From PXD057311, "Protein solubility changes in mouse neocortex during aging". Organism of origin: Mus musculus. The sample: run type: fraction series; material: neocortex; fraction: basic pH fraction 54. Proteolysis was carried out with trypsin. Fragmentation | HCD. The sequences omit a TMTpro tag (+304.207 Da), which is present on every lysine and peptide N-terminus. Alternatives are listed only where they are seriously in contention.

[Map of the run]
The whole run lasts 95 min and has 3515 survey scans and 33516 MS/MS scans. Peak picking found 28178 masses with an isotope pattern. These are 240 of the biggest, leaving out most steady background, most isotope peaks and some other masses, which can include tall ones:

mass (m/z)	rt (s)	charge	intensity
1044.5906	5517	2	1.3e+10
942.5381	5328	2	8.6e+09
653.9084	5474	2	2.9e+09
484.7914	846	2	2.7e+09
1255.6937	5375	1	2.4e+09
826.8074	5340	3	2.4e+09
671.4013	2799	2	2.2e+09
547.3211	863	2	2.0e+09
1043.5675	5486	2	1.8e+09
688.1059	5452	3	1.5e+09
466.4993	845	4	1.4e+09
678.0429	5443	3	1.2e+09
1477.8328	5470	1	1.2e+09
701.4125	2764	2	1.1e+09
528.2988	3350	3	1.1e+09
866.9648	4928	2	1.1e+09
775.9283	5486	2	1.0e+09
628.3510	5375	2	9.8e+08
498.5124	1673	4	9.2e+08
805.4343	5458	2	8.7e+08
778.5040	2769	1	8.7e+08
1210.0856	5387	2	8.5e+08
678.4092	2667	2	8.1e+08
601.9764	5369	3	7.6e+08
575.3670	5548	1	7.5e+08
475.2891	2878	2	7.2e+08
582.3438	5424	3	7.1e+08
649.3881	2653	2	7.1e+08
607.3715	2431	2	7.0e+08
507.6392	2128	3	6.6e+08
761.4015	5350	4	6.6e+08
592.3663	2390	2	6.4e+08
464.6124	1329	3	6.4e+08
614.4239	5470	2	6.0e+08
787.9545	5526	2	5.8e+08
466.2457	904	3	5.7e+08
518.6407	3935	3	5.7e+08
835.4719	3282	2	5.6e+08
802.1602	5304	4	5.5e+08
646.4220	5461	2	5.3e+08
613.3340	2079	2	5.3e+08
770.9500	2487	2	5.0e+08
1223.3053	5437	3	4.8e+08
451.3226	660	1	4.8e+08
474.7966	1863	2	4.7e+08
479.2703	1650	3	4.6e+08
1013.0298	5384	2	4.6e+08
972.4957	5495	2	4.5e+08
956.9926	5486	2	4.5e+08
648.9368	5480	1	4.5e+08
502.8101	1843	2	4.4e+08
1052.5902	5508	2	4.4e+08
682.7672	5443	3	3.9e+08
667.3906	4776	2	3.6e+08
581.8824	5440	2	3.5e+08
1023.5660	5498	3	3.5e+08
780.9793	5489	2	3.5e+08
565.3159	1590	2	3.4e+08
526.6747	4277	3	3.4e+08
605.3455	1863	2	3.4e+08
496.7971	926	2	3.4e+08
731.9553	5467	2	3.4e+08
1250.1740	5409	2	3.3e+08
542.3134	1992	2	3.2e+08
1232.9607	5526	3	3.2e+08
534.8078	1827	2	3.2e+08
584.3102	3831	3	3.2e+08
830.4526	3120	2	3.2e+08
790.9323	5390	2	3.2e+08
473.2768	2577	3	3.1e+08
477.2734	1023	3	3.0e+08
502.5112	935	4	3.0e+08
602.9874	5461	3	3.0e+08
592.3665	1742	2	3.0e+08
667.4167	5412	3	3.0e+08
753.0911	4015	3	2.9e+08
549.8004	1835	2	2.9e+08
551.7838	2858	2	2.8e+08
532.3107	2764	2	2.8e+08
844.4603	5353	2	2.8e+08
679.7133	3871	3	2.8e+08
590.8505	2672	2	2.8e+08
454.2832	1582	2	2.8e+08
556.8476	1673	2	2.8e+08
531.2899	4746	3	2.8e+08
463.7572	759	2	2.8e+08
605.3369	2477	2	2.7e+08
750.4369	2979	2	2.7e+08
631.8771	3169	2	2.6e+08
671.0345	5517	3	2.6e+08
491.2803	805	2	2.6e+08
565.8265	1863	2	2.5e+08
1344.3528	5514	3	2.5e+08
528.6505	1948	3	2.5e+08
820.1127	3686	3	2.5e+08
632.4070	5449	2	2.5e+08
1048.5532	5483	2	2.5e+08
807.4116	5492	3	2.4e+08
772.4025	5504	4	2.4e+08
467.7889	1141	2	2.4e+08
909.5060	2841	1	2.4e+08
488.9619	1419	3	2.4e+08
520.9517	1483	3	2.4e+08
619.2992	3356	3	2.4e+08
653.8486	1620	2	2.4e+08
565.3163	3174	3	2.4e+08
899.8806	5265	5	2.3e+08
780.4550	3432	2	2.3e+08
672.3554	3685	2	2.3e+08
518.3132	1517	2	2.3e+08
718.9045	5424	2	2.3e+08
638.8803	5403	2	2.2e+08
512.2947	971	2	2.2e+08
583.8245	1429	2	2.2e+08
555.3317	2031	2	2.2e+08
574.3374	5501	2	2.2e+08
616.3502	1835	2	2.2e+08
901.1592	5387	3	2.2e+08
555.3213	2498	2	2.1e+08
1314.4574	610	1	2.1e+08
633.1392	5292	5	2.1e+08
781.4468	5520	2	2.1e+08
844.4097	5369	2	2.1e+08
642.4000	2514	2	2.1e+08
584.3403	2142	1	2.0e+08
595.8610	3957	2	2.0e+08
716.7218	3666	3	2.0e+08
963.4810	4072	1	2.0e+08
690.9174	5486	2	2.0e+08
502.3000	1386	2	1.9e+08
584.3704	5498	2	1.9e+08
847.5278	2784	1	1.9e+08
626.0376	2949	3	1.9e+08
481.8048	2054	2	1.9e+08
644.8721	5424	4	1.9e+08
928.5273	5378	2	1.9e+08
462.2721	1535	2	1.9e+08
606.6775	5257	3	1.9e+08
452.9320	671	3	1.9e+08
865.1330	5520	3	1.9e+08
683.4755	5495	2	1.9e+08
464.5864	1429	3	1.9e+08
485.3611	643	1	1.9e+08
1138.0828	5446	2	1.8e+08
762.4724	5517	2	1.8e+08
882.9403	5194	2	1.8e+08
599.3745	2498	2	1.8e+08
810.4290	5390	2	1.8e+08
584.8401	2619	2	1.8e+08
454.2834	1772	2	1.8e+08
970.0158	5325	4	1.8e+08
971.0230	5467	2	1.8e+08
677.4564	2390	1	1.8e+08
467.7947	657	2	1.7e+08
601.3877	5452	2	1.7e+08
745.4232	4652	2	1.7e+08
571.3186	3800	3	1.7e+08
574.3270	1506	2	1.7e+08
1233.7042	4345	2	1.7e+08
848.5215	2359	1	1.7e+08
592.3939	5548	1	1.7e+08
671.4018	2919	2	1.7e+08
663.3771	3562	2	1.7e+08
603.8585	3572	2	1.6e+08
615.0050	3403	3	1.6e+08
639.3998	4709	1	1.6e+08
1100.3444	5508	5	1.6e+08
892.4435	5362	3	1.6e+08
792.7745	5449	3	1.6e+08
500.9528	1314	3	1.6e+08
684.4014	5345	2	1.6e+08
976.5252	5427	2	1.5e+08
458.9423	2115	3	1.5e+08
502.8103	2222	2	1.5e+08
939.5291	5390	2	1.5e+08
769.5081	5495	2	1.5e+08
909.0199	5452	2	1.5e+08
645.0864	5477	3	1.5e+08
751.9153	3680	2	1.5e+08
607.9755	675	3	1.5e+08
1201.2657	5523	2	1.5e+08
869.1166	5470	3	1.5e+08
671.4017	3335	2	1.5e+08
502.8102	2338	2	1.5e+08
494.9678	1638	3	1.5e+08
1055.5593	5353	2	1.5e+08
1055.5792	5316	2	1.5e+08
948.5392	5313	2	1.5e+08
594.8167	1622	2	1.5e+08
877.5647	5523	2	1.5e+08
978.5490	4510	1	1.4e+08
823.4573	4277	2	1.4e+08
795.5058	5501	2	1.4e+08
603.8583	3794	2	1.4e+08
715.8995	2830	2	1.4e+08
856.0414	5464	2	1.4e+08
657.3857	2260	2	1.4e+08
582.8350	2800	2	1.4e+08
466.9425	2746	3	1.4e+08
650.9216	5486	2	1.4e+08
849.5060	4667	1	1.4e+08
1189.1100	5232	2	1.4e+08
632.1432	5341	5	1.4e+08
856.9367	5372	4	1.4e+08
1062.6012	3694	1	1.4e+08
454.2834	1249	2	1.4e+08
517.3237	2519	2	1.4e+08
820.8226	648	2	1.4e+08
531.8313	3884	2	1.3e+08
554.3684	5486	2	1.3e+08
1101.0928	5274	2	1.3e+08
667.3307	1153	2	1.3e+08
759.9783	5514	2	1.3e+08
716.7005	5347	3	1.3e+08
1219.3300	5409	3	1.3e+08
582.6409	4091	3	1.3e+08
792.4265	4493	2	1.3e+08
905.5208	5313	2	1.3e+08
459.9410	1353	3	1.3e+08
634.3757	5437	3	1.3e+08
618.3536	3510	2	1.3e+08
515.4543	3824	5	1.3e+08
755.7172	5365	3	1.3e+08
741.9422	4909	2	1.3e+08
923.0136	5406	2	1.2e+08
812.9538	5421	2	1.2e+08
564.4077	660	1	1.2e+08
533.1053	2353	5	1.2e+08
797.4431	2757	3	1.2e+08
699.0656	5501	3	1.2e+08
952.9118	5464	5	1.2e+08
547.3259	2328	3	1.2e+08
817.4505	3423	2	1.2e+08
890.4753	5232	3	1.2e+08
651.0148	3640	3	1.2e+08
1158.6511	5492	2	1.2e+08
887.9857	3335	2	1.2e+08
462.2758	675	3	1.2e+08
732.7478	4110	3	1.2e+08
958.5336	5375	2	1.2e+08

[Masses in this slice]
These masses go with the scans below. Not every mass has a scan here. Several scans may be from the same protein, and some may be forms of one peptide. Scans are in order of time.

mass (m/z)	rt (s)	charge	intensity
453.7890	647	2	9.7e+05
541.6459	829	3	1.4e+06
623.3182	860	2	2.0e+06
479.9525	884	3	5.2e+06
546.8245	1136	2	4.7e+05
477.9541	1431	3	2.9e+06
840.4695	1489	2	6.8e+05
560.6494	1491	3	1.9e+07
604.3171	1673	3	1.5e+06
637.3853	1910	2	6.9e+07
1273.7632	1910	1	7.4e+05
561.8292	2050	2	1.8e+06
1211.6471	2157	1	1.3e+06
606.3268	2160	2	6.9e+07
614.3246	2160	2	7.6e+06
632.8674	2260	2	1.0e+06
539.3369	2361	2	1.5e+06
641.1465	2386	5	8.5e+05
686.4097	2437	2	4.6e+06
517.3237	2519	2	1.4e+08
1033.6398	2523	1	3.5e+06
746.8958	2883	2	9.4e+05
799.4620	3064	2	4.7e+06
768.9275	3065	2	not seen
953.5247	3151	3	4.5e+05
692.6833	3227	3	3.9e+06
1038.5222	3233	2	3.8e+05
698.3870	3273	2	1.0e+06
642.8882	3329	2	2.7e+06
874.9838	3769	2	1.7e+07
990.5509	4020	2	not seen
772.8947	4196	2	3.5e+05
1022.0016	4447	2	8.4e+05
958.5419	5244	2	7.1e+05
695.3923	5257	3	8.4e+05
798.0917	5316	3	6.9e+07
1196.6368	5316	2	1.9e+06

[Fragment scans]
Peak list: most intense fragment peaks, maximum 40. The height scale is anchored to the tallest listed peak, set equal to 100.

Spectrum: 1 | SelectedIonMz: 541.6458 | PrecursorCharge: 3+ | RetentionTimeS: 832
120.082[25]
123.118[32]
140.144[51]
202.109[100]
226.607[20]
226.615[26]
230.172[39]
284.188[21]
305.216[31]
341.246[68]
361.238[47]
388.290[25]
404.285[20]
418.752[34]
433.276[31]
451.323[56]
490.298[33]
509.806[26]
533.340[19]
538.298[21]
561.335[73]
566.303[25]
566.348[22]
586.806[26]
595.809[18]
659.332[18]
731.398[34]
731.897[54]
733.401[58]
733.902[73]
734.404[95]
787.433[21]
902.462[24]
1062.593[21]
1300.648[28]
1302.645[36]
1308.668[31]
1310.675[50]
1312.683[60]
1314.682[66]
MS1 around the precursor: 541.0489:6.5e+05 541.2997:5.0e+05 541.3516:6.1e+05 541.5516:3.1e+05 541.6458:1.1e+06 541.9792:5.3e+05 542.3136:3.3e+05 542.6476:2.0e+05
Ranking:
  QPQENRDK (prob. 65%)
From: Transient receptor potential cation channel subfamily M member 6 (Trpm6, Q8CIR4), if the peptide is right
Fragment annotation: 305.22 whole tag, 418.75 y4++, 433.28 b1+, 451.32 y1+, 538.30 y6-H2O++, 566.35 y2+, 586.81 b7++, 787.43 b4+

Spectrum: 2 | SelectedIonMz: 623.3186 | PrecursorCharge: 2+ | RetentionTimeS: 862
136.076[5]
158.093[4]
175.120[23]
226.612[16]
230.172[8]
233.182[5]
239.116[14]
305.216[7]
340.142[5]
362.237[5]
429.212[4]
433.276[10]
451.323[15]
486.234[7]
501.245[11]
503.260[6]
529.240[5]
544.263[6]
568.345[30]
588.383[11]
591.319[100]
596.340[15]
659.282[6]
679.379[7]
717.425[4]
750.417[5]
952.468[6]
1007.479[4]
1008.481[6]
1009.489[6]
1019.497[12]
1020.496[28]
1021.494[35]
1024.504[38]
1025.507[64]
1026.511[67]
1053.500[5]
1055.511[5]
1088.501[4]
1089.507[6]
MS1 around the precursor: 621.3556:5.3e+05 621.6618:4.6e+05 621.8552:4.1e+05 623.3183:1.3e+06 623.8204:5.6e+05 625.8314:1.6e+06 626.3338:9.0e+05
Ranking:
  GAYM(ox)AQER (prob. 99%)
From: Proline dehydrogenase 1, mitochondrial (Prodh, Q9WU79)
Fragment annotation: 136.08 immonium Y, 158.09 y1-NH3+, 175.12 y1+, 305.22 whole tag, 362.24 b1+, 433.28 b2+, 486.23 y4-NH3+, 503.26 y4+, 568.35 a3+, 591.32 prec-CH4SO++, 596.34 b3+, 679.38 b4-CH4SO+, 750.42 b5-CH4SO+, 1053.50 b7-H2O+

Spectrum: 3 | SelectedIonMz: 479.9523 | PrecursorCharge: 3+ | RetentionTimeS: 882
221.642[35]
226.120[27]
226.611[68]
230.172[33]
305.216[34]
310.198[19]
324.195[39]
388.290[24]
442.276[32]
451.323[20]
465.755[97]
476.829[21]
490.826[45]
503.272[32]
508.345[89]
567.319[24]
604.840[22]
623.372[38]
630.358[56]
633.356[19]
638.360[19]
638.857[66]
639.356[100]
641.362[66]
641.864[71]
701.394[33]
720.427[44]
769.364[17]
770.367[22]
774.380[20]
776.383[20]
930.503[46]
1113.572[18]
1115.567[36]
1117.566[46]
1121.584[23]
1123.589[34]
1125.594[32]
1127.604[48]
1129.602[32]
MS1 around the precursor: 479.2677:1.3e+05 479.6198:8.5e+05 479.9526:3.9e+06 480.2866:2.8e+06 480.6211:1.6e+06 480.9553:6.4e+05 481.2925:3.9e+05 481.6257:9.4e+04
Ranking:
  RGEAPDGK (prob. 99%)
From: Raftlin-2 (Rftn2, Q8CHX7)
Fragment annotation: 305.22 whole tag, 324.20 b3++, 451.32 y1+, 465.76 b6++, 508.35 y2+, 623.37 y3+, 630.36 b3-NH3+, 701.39 b4-NH3+, 720.43 y4+, 930.50 b6+

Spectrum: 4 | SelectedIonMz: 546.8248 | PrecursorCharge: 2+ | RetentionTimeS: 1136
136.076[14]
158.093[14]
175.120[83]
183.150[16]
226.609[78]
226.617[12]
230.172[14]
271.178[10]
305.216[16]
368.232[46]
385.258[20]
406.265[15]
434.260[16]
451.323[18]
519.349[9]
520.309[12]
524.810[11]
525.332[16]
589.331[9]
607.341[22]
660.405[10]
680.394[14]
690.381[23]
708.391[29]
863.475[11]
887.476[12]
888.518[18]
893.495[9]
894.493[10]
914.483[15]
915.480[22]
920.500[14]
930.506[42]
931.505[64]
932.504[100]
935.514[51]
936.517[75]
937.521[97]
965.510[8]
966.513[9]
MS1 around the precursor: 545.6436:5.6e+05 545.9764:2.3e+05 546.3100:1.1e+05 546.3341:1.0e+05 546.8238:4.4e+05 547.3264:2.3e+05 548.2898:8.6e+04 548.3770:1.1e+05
Ranking:
  TNSTPLR (prob. 99%)
From: Protein fem-1 homolog B (Fem1b, Q9Z2G0) (or a close relative)
Fragment annotation: 158.09 y1-NH3+, 175.12 y1+, 271.18 y2-NH3+, 305.22 whole tag, 368.23 y3-NH3+, 385.26 y3+, 406.27 b1+, 520.31 b2+, 589.33 b3-H2O+, 607.34 b3+, 680.39 a4+, 690.38 b4-H2O+, 708.39 b4+

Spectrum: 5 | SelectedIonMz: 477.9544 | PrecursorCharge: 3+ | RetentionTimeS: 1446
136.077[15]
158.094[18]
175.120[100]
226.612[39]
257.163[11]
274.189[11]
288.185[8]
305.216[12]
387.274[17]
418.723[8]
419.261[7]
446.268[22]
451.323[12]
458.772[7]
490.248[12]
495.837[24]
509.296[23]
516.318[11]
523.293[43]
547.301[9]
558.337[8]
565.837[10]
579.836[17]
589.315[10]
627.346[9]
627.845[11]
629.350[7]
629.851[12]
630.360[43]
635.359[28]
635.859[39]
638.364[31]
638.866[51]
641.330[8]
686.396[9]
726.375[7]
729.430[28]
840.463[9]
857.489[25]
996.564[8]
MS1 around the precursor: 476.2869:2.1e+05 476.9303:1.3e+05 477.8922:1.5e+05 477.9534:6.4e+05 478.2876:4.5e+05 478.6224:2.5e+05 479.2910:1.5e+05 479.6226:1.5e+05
Ranking:
  NRQVNELVR (prob. 99%)
From: Platelet-activating factor acetylhydrolase IB subunit alpha1 (Pafah1b3, Q61205)
Fragment annotation: 158.09 y1-NH3+, 175.12 y1+, 257.16 y2-NH3+, 274.19 y2+, 288.19 b2++, 305.22 whole tag, 387.27 y3+, 419.26 b1+, 458.77 b5++, 516.32 y4+, 523.29 b6++, 558.34 b2-NH3+, 579.84 b7++, 630.36 y5+, 686.40 b3-NH3+, 729.43 y6+, 840.46 y7-NH3+, 857.49 y7+, 996.56 y8-NH3+

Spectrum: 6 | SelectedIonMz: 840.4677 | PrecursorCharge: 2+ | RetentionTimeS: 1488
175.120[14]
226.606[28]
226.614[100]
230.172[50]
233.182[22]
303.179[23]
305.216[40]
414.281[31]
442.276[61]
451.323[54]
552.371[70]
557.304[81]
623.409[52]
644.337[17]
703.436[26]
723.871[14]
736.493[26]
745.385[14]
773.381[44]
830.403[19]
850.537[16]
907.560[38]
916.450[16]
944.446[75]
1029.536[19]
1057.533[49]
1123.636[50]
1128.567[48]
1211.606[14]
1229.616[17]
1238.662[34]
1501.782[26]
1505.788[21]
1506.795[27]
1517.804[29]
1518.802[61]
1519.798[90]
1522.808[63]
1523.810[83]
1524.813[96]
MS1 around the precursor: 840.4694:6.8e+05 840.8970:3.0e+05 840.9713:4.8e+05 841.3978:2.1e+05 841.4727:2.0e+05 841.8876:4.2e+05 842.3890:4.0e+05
Ranking:
  HDSEGNLATK (prob. 99%)
From: Raftlin-2 (Rftn2, Q8CHX7)
Fragment annotation: 305.22 whole tag, 414.28 a1+, 442.28 b1+, 451.32 y1+, 552.37 y2+, 557.30 b2+, 623.41 y3+, 644.34 b3+, 736.49 y4+, 745.39 a4+, 773.38 b4+, 830.40 b5+, 850.54 y5+, 907.56 y6+, 916.45 a6+, 944.45 b6+, 1029.54 a7+, 1057.53 b7+, 1123.64 y8+, 1128.57 b8+, 1211.61 b9-H2O+, 1229.62 b9+, 1238.66 y9+

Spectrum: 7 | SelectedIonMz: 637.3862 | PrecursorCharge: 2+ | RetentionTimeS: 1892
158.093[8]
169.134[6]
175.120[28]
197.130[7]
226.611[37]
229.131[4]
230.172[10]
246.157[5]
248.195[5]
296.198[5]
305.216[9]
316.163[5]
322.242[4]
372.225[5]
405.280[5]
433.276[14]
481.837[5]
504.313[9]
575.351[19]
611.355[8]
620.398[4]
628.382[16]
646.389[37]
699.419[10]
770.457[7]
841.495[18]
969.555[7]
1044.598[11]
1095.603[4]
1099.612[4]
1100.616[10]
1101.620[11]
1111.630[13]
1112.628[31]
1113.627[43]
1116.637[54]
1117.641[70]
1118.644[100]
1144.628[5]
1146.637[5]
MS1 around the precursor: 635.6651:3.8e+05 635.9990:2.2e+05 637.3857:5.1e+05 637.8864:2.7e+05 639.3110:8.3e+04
Ranking:
  QAAAPVVSAR (prob. 99%)
From: WD repeat-containing protein 7 (Wdr7, Q920I9)
Fragment annotation: 158.09 y1-NH3+, 175.12 y1+, 229.13 y2-NH3+, 246.16 y2+, 296.20 internal PVV, 305.22 whole tag, 316.16 y3-NH3+, 405.28 a1+, 433.28 b1+, 504.31 b2+, 575.35 b3+, 611.36 y6-NH3+, 628.38 y6+, 646.39 b4+, 699.42 y7+, 770.46 y8+, 841.50 y9+

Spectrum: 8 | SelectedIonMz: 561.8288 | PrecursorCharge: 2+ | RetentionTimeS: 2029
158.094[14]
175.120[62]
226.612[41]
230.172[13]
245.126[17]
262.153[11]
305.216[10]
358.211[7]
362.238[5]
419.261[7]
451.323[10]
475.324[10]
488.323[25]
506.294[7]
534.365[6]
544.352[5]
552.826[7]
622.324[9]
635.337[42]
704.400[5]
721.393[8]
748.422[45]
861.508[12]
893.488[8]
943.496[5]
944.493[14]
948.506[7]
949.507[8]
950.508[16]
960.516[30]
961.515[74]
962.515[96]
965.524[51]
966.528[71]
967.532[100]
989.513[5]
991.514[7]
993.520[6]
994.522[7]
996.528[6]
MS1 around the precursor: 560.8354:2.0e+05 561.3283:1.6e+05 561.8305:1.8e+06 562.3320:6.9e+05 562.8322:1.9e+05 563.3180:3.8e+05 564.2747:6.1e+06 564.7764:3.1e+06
Ranking:
  NSELLSR (prob. 99%)
From: Ankyrin repeat domain-containing protein SOWAHA (Sowaha, Q8BLS7)
Fragment annotation: 158.09 y1-NH3+, 175.12 y1+, 245.13 y2-NH3+, 262.15 y2+, 305.22 whole tag, 358.21 y3-NH3+, 419.26 b1+, 488.32 y4+, 506.29 b2+, 552.83 prec-H2O++, 635.34 b3+, 704.40 y6+, 748.42 b4+, 861.51 b5+

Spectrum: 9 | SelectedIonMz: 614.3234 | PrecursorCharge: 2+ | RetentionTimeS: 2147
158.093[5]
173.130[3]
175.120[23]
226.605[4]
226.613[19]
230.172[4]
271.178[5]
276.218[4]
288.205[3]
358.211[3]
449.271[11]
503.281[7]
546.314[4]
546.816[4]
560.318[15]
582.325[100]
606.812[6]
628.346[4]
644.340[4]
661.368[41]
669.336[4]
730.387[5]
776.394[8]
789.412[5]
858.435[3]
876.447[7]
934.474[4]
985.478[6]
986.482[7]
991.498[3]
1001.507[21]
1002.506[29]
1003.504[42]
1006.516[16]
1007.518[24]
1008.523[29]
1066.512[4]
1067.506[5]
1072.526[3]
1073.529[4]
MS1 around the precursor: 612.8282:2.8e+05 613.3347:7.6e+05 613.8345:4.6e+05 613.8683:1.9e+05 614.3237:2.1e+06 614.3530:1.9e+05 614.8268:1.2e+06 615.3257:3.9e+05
Ranking:
  M(ox)DTGAGSIR (prob. 99%)
From: ATPase inhibitor, mitochondrial (Atp5if1, O35143)
Fragment annotation: 158.09 y1-NH3+, 175.12 y1+, 271.18 y2-NH3+, 288.21 y2+, 358.21 y3-NH3+, 503.28 b2-CH4SO+, 560.32 y6+, 582.33 prec-CH4SO++, 644.34 y7-NH3+, 661.37 y7+, 776.39 y8+, 789.41 b6-CH4SO+, 876.45 b7-CH4SO+

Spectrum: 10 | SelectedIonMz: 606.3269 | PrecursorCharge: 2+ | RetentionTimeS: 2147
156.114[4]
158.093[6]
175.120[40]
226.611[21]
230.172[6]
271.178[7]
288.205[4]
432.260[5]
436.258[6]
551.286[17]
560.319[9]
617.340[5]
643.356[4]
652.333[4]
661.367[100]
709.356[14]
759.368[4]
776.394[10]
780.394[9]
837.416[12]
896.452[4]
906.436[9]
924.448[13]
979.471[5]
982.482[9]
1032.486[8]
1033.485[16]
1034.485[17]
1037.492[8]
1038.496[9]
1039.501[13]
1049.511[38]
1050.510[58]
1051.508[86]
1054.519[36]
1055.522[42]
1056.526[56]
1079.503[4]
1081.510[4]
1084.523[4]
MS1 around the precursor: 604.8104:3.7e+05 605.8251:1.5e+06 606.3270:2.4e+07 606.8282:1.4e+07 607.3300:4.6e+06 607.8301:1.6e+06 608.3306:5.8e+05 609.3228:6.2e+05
Relative to scan 9, the neutral mass is about 15.99 Da lighter. Shared peaks include scan 9's y1+, y2+, y6+, y7+ and y8+.
Ranking:
  MDTGAGSIR (prob. 99%)
From: ATPase inhibitor, mitochondrial (Atp5if1, O35143)
Fragment annotation: 158.09 y1-NH3+, 175.12 y1+, 271.18 y2-NH3+, 288.21 y2+, 432.26 y4+, 436.26 b1+, 551.29 b2+, 560.32 y6+, 643.36 y7-H2O+, 652.33 b3+, 661.37 y7+, 709.36 b4+, 759.37 y8-NH3+, 776.39 y8+, 780.39 b5+, 837.42 b6+, 896.45 a7+, 906.44 b7-H2O+, 924.45 b7+

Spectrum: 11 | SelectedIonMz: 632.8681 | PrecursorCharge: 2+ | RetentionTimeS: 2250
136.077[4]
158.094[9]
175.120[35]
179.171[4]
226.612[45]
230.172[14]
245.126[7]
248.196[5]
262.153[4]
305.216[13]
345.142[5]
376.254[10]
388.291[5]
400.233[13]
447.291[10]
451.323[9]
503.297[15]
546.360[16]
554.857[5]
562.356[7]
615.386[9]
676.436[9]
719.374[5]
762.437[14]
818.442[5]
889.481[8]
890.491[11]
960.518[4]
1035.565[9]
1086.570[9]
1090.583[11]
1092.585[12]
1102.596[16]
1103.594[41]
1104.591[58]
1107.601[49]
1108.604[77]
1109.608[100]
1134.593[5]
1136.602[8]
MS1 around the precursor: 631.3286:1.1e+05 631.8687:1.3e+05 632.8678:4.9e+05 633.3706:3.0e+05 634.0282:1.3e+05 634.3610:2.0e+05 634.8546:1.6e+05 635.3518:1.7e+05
Ranking:
  AAVSEQLSR (prob. 99%)
From: BTB/POZ domain-containing protein 8 (Btbd8, D3YUB6)
Fragment annotation: 158.09 y1-NH3+, 175.12 y1+, 245.13 y2-NH3+, 262.15 y2+, 305.22 whole tag, 345.14 internal SEQ, 376.25 b1+, 447.29 b2+, 503.30 y4+, 546.36 b3+, 615.39 b4-H2O+, 719.37 y6+, 762.44 b5+, 818.44 y7+, 889.48 y8+, 890.49 b6+

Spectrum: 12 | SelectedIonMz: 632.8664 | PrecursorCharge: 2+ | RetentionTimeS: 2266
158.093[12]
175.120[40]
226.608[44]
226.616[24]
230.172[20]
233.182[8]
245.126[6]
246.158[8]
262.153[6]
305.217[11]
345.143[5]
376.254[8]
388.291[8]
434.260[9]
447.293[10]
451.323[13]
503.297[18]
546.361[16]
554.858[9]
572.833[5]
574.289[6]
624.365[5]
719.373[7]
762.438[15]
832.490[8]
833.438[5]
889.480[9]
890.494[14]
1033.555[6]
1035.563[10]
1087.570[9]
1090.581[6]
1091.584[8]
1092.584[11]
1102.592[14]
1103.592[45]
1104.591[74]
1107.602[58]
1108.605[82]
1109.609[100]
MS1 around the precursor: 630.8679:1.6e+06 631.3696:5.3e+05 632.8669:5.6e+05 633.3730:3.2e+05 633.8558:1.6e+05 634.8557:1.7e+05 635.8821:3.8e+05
The same precursor as scan 11 and at about the same time. The peaks in common include that scan's b3+, b5+, b6+, y1+, y2+, y4+, y6+ and y8+.
Ranking:
  AAVSEQLSR (prob. 99%)
From: BTB/POZ domain-containing protein 8 (Btbd8, D3YUB6)
Fragment annotation: 158.09 y1-NH3+, 175.12 y1+, 245.13 y2-NH3+, 262.15 y2+, 305.22 whole tag, 345.14 internal SEQ, 376.25 b1+, 447.29 b2+, 503.30 y4+, 546.36 b3+, 719.37 y6+, 762.44 b5+, 889.48 y8+, 890.49 b6+

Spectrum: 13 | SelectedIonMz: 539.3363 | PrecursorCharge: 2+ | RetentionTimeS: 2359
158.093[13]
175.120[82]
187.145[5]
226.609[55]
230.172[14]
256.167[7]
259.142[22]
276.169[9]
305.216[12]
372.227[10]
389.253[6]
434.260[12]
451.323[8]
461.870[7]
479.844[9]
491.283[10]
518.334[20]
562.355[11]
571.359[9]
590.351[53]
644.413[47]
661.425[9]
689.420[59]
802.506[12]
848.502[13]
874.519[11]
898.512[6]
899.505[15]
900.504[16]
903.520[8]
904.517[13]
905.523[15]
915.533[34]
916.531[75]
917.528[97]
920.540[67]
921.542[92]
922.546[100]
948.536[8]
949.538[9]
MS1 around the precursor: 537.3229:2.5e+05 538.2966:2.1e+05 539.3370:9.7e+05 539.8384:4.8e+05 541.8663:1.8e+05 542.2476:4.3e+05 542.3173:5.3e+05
Ranking:
  EGVVITR (prob. 99%)
From: N-acylethanolamine-hydrolyzing acid amidase (Naaa, Q9D7V9)
Fragment annotation: 158.09 y1-NH3+, 175.12 y1+, 256.17 internal GVV, 259.14 y2-NH3+, 276.17 y2+, 305.22 whole tag, 372.23 y3-NH3+, 389.25 y3+, 434.26 b1+, 491.28 b2+, 562.36 a3+, 590.35 b3+, 644.41 y6+, 661.43 a4+, 689.42 b4+, 802.51 b5+

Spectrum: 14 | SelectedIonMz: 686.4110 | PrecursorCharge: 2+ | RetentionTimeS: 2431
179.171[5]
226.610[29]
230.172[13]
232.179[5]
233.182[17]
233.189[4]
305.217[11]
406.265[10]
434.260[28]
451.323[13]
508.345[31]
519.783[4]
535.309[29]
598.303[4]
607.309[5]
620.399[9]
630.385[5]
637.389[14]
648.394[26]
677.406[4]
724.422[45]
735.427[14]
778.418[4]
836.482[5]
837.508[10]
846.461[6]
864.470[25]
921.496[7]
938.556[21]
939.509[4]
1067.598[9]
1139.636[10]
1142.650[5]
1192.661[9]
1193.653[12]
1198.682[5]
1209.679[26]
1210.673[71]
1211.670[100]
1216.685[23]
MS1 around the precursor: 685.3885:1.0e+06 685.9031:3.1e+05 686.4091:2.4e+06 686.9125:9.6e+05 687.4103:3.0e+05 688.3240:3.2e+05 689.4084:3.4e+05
Ranking:
  ETISEGK (prob. 99%)
From: Myelin-oligodendrocyte glycoprotein (Mog, Q61885)
Fragment annotation: 305.22 whole tag, 406.27 a1+, 434.26 b1+, 451.32 y1+, 508.35 y2+, 535.31 b2+, 620.40 a3+, 630.39 b3-H2O+, 637.39 y3+, 648.39 b3+, 677.41 prec-H2O++, 724.42 y4+, 735.43 b4+, 837.51 y5+, 846.46 b5-H2O+, 864.47 b5+, 921.50 b6+, 938.56 y6+

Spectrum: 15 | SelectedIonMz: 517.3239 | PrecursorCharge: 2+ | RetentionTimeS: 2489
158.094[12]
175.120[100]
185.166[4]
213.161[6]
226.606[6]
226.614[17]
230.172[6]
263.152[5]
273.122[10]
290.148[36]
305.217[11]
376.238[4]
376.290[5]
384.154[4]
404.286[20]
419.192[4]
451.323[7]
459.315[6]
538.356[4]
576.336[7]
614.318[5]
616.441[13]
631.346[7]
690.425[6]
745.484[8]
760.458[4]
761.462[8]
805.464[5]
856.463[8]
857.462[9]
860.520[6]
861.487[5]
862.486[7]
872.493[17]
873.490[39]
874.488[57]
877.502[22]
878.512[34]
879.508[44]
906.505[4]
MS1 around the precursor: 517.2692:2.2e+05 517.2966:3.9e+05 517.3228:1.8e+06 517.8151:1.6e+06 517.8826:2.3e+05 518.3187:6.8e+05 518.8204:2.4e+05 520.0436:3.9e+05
Ranking:
  AAELAVR (prob. 85%)
  ALEAAVR (prob. 5%)
From: DnaJ homolog subfamily C member 17 (Dnajc17, Q91WT4)
Fragment annotation, taking the likeliest candidate: 158.09 y1-NH3+, 175.12 y1+, 305.22 whole tag, 576.34 b3+, 760.46 b5+

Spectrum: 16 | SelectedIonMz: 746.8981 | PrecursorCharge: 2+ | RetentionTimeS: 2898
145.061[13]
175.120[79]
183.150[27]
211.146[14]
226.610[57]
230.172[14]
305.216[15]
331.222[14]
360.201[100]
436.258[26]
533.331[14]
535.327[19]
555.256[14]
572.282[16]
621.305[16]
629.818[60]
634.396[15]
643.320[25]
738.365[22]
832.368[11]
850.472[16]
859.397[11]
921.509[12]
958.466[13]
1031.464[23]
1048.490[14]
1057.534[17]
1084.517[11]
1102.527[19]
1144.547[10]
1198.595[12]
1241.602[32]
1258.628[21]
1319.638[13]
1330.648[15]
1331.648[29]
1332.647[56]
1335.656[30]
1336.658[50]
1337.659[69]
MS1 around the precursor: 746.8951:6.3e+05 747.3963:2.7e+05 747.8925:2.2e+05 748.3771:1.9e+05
Ranking:
  MVVSEAPDGQR (prob. 99%)
From: Oxysterol-binding protein (Osbpl7, A2A716)
Fragment annotation: 175.12 y1+, 305.22 whole tag, 360.20 y3+, 436.26 b1+, 535.33 b2+, 555.26 y5-NH3+, 572.28 y5+, 634.40 b3+, 643.32 y6+, 850.47 b5+, 859.40 y8+, 921.51 b6+, 958.47 y9+, 1057.53 y10+

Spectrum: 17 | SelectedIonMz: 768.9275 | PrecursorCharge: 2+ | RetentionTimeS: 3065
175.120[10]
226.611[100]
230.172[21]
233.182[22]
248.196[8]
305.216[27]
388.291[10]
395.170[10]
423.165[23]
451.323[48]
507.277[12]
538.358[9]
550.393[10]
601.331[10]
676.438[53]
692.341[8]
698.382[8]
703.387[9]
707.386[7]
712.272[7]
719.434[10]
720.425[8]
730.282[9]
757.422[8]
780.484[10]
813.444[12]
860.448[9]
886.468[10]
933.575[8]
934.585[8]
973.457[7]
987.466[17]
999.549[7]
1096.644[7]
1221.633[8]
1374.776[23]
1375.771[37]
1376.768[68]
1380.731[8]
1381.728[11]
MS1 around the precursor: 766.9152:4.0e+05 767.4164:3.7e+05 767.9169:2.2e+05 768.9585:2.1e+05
Ranking:
  SDTTYDVK (prob. 90%)
From: Receptor-type tyrosine-protein phosphatase delta (Ptprd, Q64487)
Fragment annotation: 305.22 whole tag, 451.32 y1+, 507.28 b2+, 550.39 y2+, 987.47 b6+

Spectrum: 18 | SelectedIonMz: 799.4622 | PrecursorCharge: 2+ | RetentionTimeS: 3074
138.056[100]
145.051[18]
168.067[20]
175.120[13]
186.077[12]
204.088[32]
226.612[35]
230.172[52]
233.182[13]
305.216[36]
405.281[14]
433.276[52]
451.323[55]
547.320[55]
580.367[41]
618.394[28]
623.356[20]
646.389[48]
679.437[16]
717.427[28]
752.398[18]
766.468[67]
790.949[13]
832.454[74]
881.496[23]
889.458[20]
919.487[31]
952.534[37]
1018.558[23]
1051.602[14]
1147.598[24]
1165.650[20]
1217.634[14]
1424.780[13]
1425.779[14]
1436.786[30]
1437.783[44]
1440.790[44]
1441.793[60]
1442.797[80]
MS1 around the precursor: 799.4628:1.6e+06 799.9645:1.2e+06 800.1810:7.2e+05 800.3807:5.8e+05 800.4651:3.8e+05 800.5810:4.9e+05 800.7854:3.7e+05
Ranking:
  QNVADSVEK (prob. 99%)
From: Phosphatidylinositol 3,4,5-trisphosphate-dependent Rac exchanger 1 protein (Prex1, Q69ZK0)
Fragment annotation: 305.22 whole tag, 405.28 a1+, 433.28 b1+, 451.32 y1+, 547.32 b2+, 580.37 y2+, 618.39 a3+, 646.39 b3+, 679.44 y3+, 717.43 b4+, 766.47 y4+, 790.95 prec-NH3++, 832.45 b5+, 881.50 y5+, 919.49 b6+, 952.53 y6+, 1018.56 b7+, 1051.60 y7+, 1147.60 b8+, 1165.65 y8+

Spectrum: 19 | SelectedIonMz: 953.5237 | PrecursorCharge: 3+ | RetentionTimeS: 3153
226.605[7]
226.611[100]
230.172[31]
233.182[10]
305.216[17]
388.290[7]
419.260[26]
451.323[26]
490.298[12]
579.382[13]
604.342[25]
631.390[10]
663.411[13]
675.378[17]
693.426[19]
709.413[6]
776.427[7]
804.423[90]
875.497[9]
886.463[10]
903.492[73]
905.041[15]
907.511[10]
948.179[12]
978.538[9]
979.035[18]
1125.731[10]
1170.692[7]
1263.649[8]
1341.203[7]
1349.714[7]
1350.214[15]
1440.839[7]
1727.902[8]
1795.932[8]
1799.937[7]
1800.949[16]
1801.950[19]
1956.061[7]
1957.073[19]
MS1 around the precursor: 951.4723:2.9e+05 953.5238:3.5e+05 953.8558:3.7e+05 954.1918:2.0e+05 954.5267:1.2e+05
Ranking:
  NANAEVPSTTEDAEKNQK (prob. 99%)
From: Axin-1 (Axin1, O35625)
Fragment annotation: 305.22 whole tag, 419.26 b1+, 451.32 y1+, 490.30 b2+, 579.38 y2+, 604.34 b3+, 663.41 y6++, 675.38 b4+, 693.43 y3+, 776.43 a5+, 804.42 b5+, 875.50 a6+, 886.46 b6-NH3+, 903.49 b6+, 978.54 y12++, 979.04 y12++ M+1, 1125.73 y4+, 1440.84 y7+, 1956.06 y12+

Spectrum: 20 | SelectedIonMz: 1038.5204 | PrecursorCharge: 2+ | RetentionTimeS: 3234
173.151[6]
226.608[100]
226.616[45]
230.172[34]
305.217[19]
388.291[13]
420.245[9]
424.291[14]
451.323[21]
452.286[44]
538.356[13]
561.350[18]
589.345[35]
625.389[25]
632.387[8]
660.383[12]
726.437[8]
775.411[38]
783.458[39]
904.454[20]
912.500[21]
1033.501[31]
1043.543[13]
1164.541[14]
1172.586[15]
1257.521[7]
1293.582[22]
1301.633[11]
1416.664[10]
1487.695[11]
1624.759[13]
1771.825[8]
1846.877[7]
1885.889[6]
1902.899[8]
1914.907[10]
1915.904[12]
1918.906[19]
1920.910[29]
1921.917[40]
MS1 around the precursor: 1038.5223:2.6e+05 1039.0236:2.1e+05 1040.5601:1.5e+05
Ranking:
  FHADEEMEGTSSK (prob. 99%)
From: Phosphatidylinositol 3,4,5-trisphosphate-dependent Rac exchanger 1 protein (Prex1, Q69ZK0)
Fragment annotation: 305.22 whole tag, 424.29 a1+, 451.32 y1+, 452.29 b1+, 538.36 y2+, 561.35 a2+, 589.35 b2+, 625.39 y3+, 632.39 a3+, 660.38 b3+, 726.44 y4+, 775.41 b4+, 783.46 y5+, 904.45 b5+, 912.50 y6+, 1033.50 b6+, 1043.54 y7+, 1164.54 b7+, 1172.59 y8+, 1293.58 b8+, 1301.63 y9+, 1416.66 y10+, 1487.70 y11+, 1624.76 y12+

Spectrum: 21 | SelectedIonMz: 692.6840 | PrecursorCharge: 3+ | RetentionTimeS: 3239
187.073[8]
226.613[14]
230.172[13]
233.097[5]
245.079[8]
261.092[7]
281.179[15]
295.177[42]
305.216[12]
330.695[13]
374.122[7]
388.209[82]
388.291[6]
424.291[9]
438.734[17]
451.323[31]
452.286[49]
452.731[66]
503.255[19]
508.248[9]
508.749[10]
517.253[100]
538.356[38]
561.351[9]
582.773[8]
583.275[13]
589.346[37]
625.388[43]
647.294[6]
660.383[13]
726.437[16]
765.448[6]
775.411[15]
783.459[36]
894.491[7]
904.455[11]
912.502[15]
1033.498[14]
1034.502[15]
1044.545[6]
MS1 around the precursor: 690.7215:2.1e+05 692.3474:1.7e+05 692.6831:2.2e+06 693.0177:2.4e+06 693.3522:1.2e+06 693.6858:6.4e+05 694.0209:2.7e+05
Same neutral mass as scan 20, at another charge and at about the same time. Shared peaks include scan 20's b5+, b6+, y1+, y2+, y3+, y4+, y5+ and y6+.
Ranking:
  FHADEEMEGTSSK (prob. 99%)
From: Phosphatidylinositol 3,4,5-trisphosphate-dependent Rac exchanger 1 protein (Prex1, Q69ZK0)
Fragment annotation: 187.07 internal AD, 233.10 internal EM-CO, 245.08 internal DE, 261.09 internal EM, 295.18 b2++, 305.22 whole tag, 330.70 b3++, 374.12 internal DEE, 388.21 b4++, 424.29 a1+, 451.32 y1+, 452.29 b1+, 452.73 b5++, 508.25 b6-H2O++, 508.75 b6-H2O++ M+1, 517.25 b6++, 538.36 y2+, 561.35 a2+, 582.77 b7++, 589.35 b2+, 625.39 y3+, 647.29 b8++, 660.38 b3+, 726.44 y4+, 765.45 y5-H2O+, 775.41 b4+, 783.46 y5+, 894.49 y6-H2O+, 904.46 b5+, 912.50 y6+, 1033.50 b6+, 1034.50 b6+ M+1

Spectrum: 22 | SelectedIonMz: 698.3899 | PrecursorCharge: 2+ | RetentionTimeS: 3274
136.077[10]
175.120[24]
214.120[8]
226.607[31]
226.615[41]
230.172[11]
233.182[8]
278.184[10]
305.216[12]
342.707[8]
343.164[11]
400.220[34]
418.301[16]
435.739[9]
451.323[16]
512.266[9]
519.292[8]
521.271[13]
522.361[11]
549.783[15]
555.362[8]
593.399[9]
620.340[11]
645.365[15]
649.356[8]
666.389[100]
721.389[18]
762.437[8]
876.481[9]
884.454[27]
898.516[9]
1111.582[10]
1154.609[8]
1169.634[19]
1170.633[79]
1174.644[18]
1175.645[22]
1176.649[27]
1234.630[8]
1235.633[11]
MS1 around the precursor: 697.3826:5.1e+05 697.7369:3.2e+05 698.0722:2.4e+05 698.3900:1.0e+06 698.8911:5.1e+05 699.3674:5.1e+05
Ranking:
  ENTLNM(ox)VVR (prob. 90%)
From: Serine protease HTRA1 (Htra1, Q9R118)
Fragment annotation: 175.12 y1+, 305.22 whole tag, 649.36 b3+, 762.44 b4+, 876.48 b5+, 898.52 y8-CH4SO+
Apparently also in the isolation window: IHEDANGGIYTTGVTSR (3+), giving 519.29 y5+, 620.34 y6+, 721.39 y7+, 1111.58 y11+

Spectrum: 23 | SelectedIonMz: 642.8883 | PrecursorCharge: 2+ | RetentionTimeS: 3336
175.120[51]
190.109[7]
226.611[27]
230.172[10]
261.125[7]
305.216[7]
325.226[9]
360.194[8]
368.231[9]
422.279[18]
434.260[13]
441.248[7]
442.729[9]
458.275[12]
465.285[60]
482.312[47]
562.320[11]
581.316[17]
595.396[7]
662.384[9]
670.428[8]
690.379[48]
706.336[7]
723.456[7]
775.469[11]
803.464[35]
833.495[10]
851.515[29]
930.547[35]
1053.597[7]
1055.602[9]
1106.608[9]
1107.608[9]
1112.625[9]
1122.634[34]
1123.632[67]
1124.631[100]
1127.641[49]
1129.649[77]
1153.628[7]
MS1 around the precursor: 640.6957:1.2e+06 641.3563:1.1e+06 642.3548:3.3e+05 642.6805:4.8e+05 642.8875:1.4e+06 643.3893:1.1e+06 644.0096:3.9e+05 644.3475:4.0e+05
Ranking:
  EQQLPPLR (prob. 99%)
From: Histone deacetylase 9 (Hdac9, Q99N13)
Fragment annotation: 175.12 y1+, 305.22 whole tag, 368.23 y3-NH3+, 434.26 b1+, 465.29 y4-NH3+, 482.31 y4+, 562.32 b2+, 595.40 y5+, 662.38 a3+, 690.38 b3+, 723.46 y6+, 775.47 a4+, 803.46 b4+, 851.52 y7+

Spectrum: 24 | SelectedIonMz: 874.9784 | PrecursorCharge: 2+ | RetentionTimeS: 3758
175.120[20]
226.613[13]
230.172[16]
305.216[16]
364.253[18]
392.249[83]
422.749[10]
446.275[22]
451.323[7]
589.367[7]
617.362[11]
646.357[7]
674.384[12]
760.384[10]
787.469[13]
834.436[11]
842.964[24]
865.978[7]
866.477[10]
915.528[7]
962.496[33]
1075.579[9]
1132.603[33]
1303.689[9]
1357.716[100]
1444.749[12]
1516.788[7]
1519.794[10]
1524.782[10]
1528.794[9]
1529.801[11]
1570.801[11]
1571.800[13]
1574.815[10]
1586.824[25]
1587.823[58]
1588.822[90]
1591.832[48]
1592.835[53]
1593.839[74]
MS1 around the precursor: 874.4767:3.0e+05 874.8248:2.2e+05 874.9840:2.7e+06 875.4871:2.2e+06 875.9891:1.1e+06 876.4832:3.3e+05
Ranking:
  SPQGLGASTAEISAR (prob. 90%)
From: Receptor-type tyrosine-protein phosphatase delta (Ptprd, Q64487)
Fragment annotation: 175.12 y1+, 305.22 whole tag, 364.25 a1+, 392.25 b1+, 446.28 y4+, 589.37 a3+, 617.36 b3+, 646.36 y6+, 674.38 b4+, 787.47 b5+, 834.44 y8+, 865.98 prec-H2O++, 866.48 prec-NH3++, 915.53 b7+, 962.50 y10+, 1075.58 y11+, 1132.60 y12+, 1303.69 b11+, 1357.72 y14+

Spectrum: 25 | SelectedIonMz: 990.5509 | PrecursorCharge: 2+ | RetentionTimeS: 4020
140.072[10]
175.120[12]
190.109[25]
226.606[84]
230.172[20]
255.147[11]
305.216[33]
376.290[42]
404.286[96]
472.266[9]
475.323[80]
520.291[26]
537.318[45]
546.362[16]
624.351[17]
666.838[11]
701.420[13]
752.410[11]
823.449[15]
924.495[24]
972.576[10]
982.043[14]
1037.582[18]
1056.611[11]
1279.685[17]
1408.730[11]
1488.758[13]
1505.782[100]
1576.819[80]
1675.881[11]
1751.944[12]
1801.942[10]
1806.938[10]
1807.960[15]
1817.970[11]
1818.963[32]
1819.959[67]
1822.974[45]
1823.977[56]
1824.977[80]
Ranking:
  VAPENQLTAQSPPAPR (prob. 99%)
From: Protein ELYS (Ahctf1, Q8CJF7)
Fragment annotation: 175.12 y1+, 255.15 y2-NH3+, 305.22 whole tag, 376.29 a1+, 404.29 b1+, 475.32 b2+, 520.29 y5-NH3+, 537.32 y5+, 624.35 y6+, 701.42 b4+, 752.41 y7+, 823.45 y8+, 924.50 y9+, 982.04 prec-NH3++, 1037.58 y10+, 1056.61 b7+, 1279.69 y12+, 1408.73 y13+, 1488.76 y14-NH3+, 1505.78 y14+, 1576.82 y15+

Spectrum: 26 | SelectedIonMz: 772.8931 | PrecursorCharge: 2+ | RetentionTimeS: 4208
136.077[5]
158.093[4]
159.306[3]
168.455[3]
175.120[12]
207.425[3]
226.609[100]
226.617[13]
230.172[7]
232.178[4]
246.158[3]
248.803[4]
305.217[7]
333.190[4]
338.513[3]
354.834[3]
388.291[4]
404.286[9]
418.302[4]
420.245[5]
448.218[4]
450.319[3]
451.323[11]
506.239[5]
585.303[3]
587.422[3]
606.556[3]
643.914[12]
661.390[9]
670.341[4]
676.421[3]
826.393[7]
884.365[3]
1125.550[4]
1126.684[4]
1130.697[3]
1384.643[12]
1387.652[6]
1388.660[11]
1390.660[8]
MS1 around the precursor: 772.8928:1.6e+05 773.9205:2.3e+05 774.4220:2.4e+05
Ranking:
  DAIDMYTQAGR (prob. 35%)
From: Intraflagellar transport protein 172 homolog (Ift172, Q6VH22), if the peptide is right
Fragment annotation: 136.08 immonium Y, 158.09 y1-NH3+, 175.12 y1+, 305.22 whole tag, 420.25 b1+, 826.39 y7+, 1125.55 y10+

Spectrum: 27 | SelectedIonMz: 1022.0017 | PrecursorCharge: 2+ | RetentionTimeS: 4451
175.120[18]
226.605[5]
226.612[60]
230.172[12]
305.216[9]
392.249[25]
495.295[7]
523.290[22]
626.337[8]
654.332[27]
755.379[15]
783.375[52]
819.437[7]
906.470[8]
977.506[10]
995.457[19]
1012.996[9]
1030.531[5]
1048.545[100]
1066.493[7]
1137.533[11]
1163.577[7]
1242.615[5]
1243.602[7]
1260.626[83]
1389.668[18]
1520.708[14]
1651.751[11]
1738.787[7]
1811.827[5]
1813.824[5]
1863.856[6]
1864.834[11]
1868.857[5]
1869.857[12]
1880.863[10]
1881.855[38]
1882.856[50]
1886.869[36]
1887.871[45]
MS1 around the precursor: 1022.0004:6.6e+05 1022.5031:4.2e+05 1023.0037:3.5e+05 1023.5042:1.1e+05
Ranking:
  SMMEPDAASGGSGSLVSR (prob. 99%)
From: Ankyrin repeat domain-containing protein SOWAHA (Sowaha, Q8BLS7)
Fragment annotation: 175.12 y1+, 305.22 whole tag, 392.25 b1+, 495.30 a2+, 523.29 b2+, 626.34 a3+, 654.33 b3+, 755.38 a4+, 783.38 b4+, 819.44 y9+, 906.47 y10+, 977.51 y11+, 995.46 b6+, 1013.00 prec-H2O++, 1030.53 y12-H2O+, 1048.55 y12+, 1066.49 b7+, 1137.53 b8+, 1163.58 y13+, 1242.62 y14-H2O+, 1243.60 y14-NH3+, 1260.63 y14+, 1389.67 y15+, 1520.71 y16+, 1651.75 y17+

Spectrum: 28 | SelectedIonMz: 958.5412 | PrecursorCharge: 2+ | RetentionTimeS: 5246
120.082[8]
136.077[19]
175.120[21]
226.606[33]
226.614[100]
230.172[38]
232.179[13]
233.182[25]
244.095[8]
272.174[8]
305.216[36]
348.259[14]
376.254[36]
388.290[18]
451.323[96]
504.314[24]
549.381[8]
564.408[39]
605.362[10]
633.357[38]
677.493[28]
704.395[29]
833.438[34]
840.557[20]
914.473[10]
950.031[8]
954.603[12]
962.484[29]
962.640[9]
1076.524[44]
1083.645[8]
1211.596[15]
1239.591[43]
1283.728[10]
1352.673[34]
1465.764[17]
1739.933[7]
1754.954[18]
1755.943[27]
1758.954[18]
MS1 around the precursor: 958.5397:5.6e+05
Ranking:
  AQEAEENYLIK (prob. 99%)
From: Ecotropic viral integration site 5 (Evi5, E9PWR7)
Fragment annotation: 136.08 immonium Y, 244.10 internal EN, 305.22 whole tag, 348.26 a1+, 376.25 b1+, 451.32 y1+, 504.31 b2+, 564.41 y2+, 605.36 a3+, 633.36 b3+, 677.49 y3+, 704.40 b4+, 833.44 b5+, 840.56 y4+, 950.03 prec-NH3++, 954.60 y5+, 962.48 b6+, 1076.52 b7+, 1083.65 y6+, 1211.60 a8+, 1239.59 b8+, 1283.73 y8+, 1352.67 b9+, 1465.76 b10+

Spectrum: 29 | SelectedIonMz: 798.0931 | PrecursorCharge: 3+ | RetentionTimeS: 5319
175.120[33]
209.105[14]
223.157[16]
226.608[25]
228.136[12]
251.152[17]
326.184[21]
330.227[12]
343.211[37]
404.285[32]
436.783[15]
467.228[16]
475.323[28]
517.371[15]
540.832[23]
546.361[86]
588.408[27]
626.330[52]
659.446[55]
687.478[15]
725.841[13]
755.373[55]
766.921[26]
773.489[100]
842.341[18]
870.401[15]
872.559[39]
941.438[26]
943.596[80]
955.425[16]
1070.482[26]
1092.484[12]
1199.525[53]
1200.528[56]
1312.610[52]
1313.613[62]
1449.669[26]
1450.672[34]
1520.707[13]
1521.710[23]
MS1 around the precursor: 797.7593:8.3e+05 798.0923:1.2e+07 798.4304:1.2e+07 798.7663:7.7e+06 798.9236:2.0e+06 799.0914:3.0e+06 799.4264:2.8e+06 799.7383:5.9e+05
Ranking:
  VAAINVAHLEEADEGPEPAR (prob. 99%)
From: Calcium/calmodulin-dependent protein kinase kinase 1 (Camkk1, Q8VBY2)
Fragment annotation: 175.12 y1+, 209.11 internal AH, 223.16 internal HL-CO, 228.14 internal IN, 251.15 internal HL, 326.18 y3-NH3+, 343.21 y3+, 404.29 b1+, 475.32 b2+, 540.83 b8++, 546.36 b3+, 626.33 y6+, 659.45 b4+, 755.37 y7+, 773.49 b5+, 870.40 y8+, 872.56 b6+, 941.44 y9+, 943.60 b7+, 1070.48 y10+, 1199.53 y11+, 1200.53 y11+ M+1, 1312.61 y12+, 1313.61 y12+ M+1, 1449.67 y13+, 1450.67 y13+ M+1, 1520.71 y14+, 1521.71 y14+ M+1

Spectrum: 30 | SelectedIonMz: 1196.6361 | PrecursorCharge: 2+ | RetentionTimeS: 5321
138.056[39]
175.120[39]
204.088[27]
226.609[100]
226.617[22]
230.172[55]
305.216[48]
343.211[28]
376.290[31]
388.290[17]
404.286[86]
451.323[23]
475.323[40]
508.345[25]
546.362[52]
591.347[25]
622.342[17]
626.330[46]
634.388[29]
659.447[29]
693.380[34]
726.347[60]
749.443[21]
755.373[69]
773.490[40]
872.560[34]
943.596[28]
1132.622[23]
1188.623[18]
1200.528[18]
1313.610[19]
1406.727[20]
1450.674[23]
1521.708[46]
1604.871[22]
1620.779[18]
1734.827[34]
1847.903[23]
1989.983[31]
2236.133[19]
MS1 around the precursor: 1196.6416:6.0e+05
Same neutral mass as scan 29, at another charge and at about the same time. The peaks in common include that scan's b4+, b5+, b6+, b7+, y1+, y3+, y6+ and y7+.
Ranking:
  VAAINVAHLEEADEGPEPAR (prob. 99%)
From: Calcium/calmodulin-dependent protein kinase kinase 1 (Camkk1, Q8VBY2)
Fragment annotation: 175.12 y1+, 305.22 whole tag, 343.21 y3+, 376.29 a1+, 404.29 b1+, 475.32 b2+, 546.36 b3+, 626.33 y6+, 659.45 b4+, 755.37 y7+, 773.49 b5+, 872.56 b6+, 943.60 b7+

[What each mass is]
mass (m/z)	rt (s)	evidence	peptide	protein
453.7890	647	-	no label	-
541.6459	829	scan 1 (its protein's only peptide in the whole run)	QPQENRDK (uncertain)	Trpm6, if the peptide is right (rests on one peptide)
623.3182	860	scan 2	GAYM(ox)AQER	Prodh
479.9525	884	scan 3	RGEAPDGK	Rftn2
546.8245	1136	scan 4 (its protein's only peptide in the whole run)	TNSTPLR	Fem1b (or a close relative) (rests on one peptide)
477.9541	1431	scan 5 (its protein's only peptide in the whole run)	NRQVNELVR	Pafah1b3 (rests on one peptide)
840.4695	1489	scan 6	HDSEGNLATK	Rftn2
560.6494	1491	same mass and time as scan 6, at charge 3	HDSEGNLATK	Rftn2
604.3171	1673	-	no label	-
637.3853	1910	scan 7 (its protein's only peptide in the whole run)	QAAAPVVSAR	Wdr7 (rests on one peptide)
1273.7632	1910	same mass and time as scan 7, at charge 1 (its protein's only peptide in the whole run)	QAAAPVVSAR	Wdr7 (rests on one peptide)
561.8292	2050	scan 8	NSELLSR	Sowaha
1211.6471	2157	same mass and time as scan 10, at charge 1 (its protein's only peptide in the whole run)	MDTGAGSIR	Atp5if1 (rests on one peptide)
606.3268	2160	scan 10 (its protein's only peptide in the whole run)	MDTGAGSIR	Atp5if1 (rests on one peptide)
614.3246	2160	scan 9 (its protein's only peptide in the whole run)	M(ox)DTGAGSIR	Atp5if1 (rests on one peptide)
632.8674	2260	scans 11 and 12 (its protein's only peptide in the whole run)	AAVSEQLSR	Btbd8 (rests on one peptide)
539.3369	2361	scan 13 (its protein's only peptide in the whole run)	EGVVITR	Naaa (rests on one peptide)
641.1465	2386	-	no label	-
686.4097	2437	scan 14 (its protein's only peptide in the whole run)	ETISEGK	Mog (rests on one peptide)
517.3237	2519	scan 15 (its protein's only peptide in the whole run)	AAELAVR	Dnajc17 (rests on one peptide)
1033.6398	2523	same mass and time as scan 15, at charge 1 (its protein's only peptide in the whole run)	AAELAVR	Dnajc17 (rests on one peptide)
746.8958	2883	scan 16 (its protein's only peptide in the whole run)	MVVSEAPDGQR	Osbpl7 (rests on one peptide)
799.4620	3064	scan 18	QNVADSVEK	Prex1
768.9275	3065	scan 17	SDTTYDVK	Ptprd
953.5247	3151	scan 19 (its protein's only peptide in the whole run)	NANAEVPSTTEDAEKNQK	Axin1 (rests on one peptide)
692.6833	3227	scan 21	FHADEEMEGTSSK	Prex1
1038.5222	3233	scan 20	FHADEEMEGTSSK	Prex1
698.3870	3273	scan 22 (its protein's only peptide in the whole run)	ENTLNM(ox)VVR	Htra1 (rests on one peptide)
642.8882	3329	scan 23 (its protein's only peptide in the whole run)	EQQLPPLR	Hdac9 (rests on one peptide)
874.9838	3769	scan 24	SPQGLGASTAEISAR	Ptprd
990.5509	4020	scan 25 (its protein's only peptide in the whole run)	VAPENQLTAQSPPAPR	Ahctf1 (rests on one peptide)
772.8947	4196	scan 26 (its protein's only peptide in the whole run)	DAIDMYTQAGR (only a guess)	Ift172, if the peptide is right (rests on one peptide)
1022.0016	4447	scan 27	SMMEPDAASGGSGSLVSR	Sowaha
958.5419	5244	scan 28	AQEAEENYLIK	Evi5
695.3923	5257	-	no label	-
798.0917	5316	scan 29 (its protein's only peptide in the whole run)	VAAINVAHLEEADEGPEPAR	Camkk1 (rests on one peptide)
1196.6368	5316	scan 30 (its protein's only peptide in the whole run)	VAAINVAHLEEADEGPEPAR	Camkk1 (rests on one peptide)

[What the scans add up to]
- Scans 3 and 6: 2 peptides of Raftlin-2 (Rftn2, Q8CHX7). These scans cover residues 236-243 and 382-391 of its 500 residues.
- Scans 8 and 27: 2 peptides of Ankyrin repeat domain-containing protein SOWAHA (Sowaha, Q8BLS7). These scans cover residues 34-40 and 444-461 of its 548 residues.
- Scans 17 and 24: 2 peptides of Receptor-type tyrosine-protein phosphatase delta (Ptprd, Q64487). These scans cover residues 589-603 and 986-993 of its 1912 residues.
- Scans 18, 20 and 21: 2 peptides of Phosphatidylinositol 3,4,5-trisphosphate-dependent Rac exchanger 1 protein (Prex1, Q69ZK0). These scans cover residues 76-84 and 590-602 of its 1650 residues.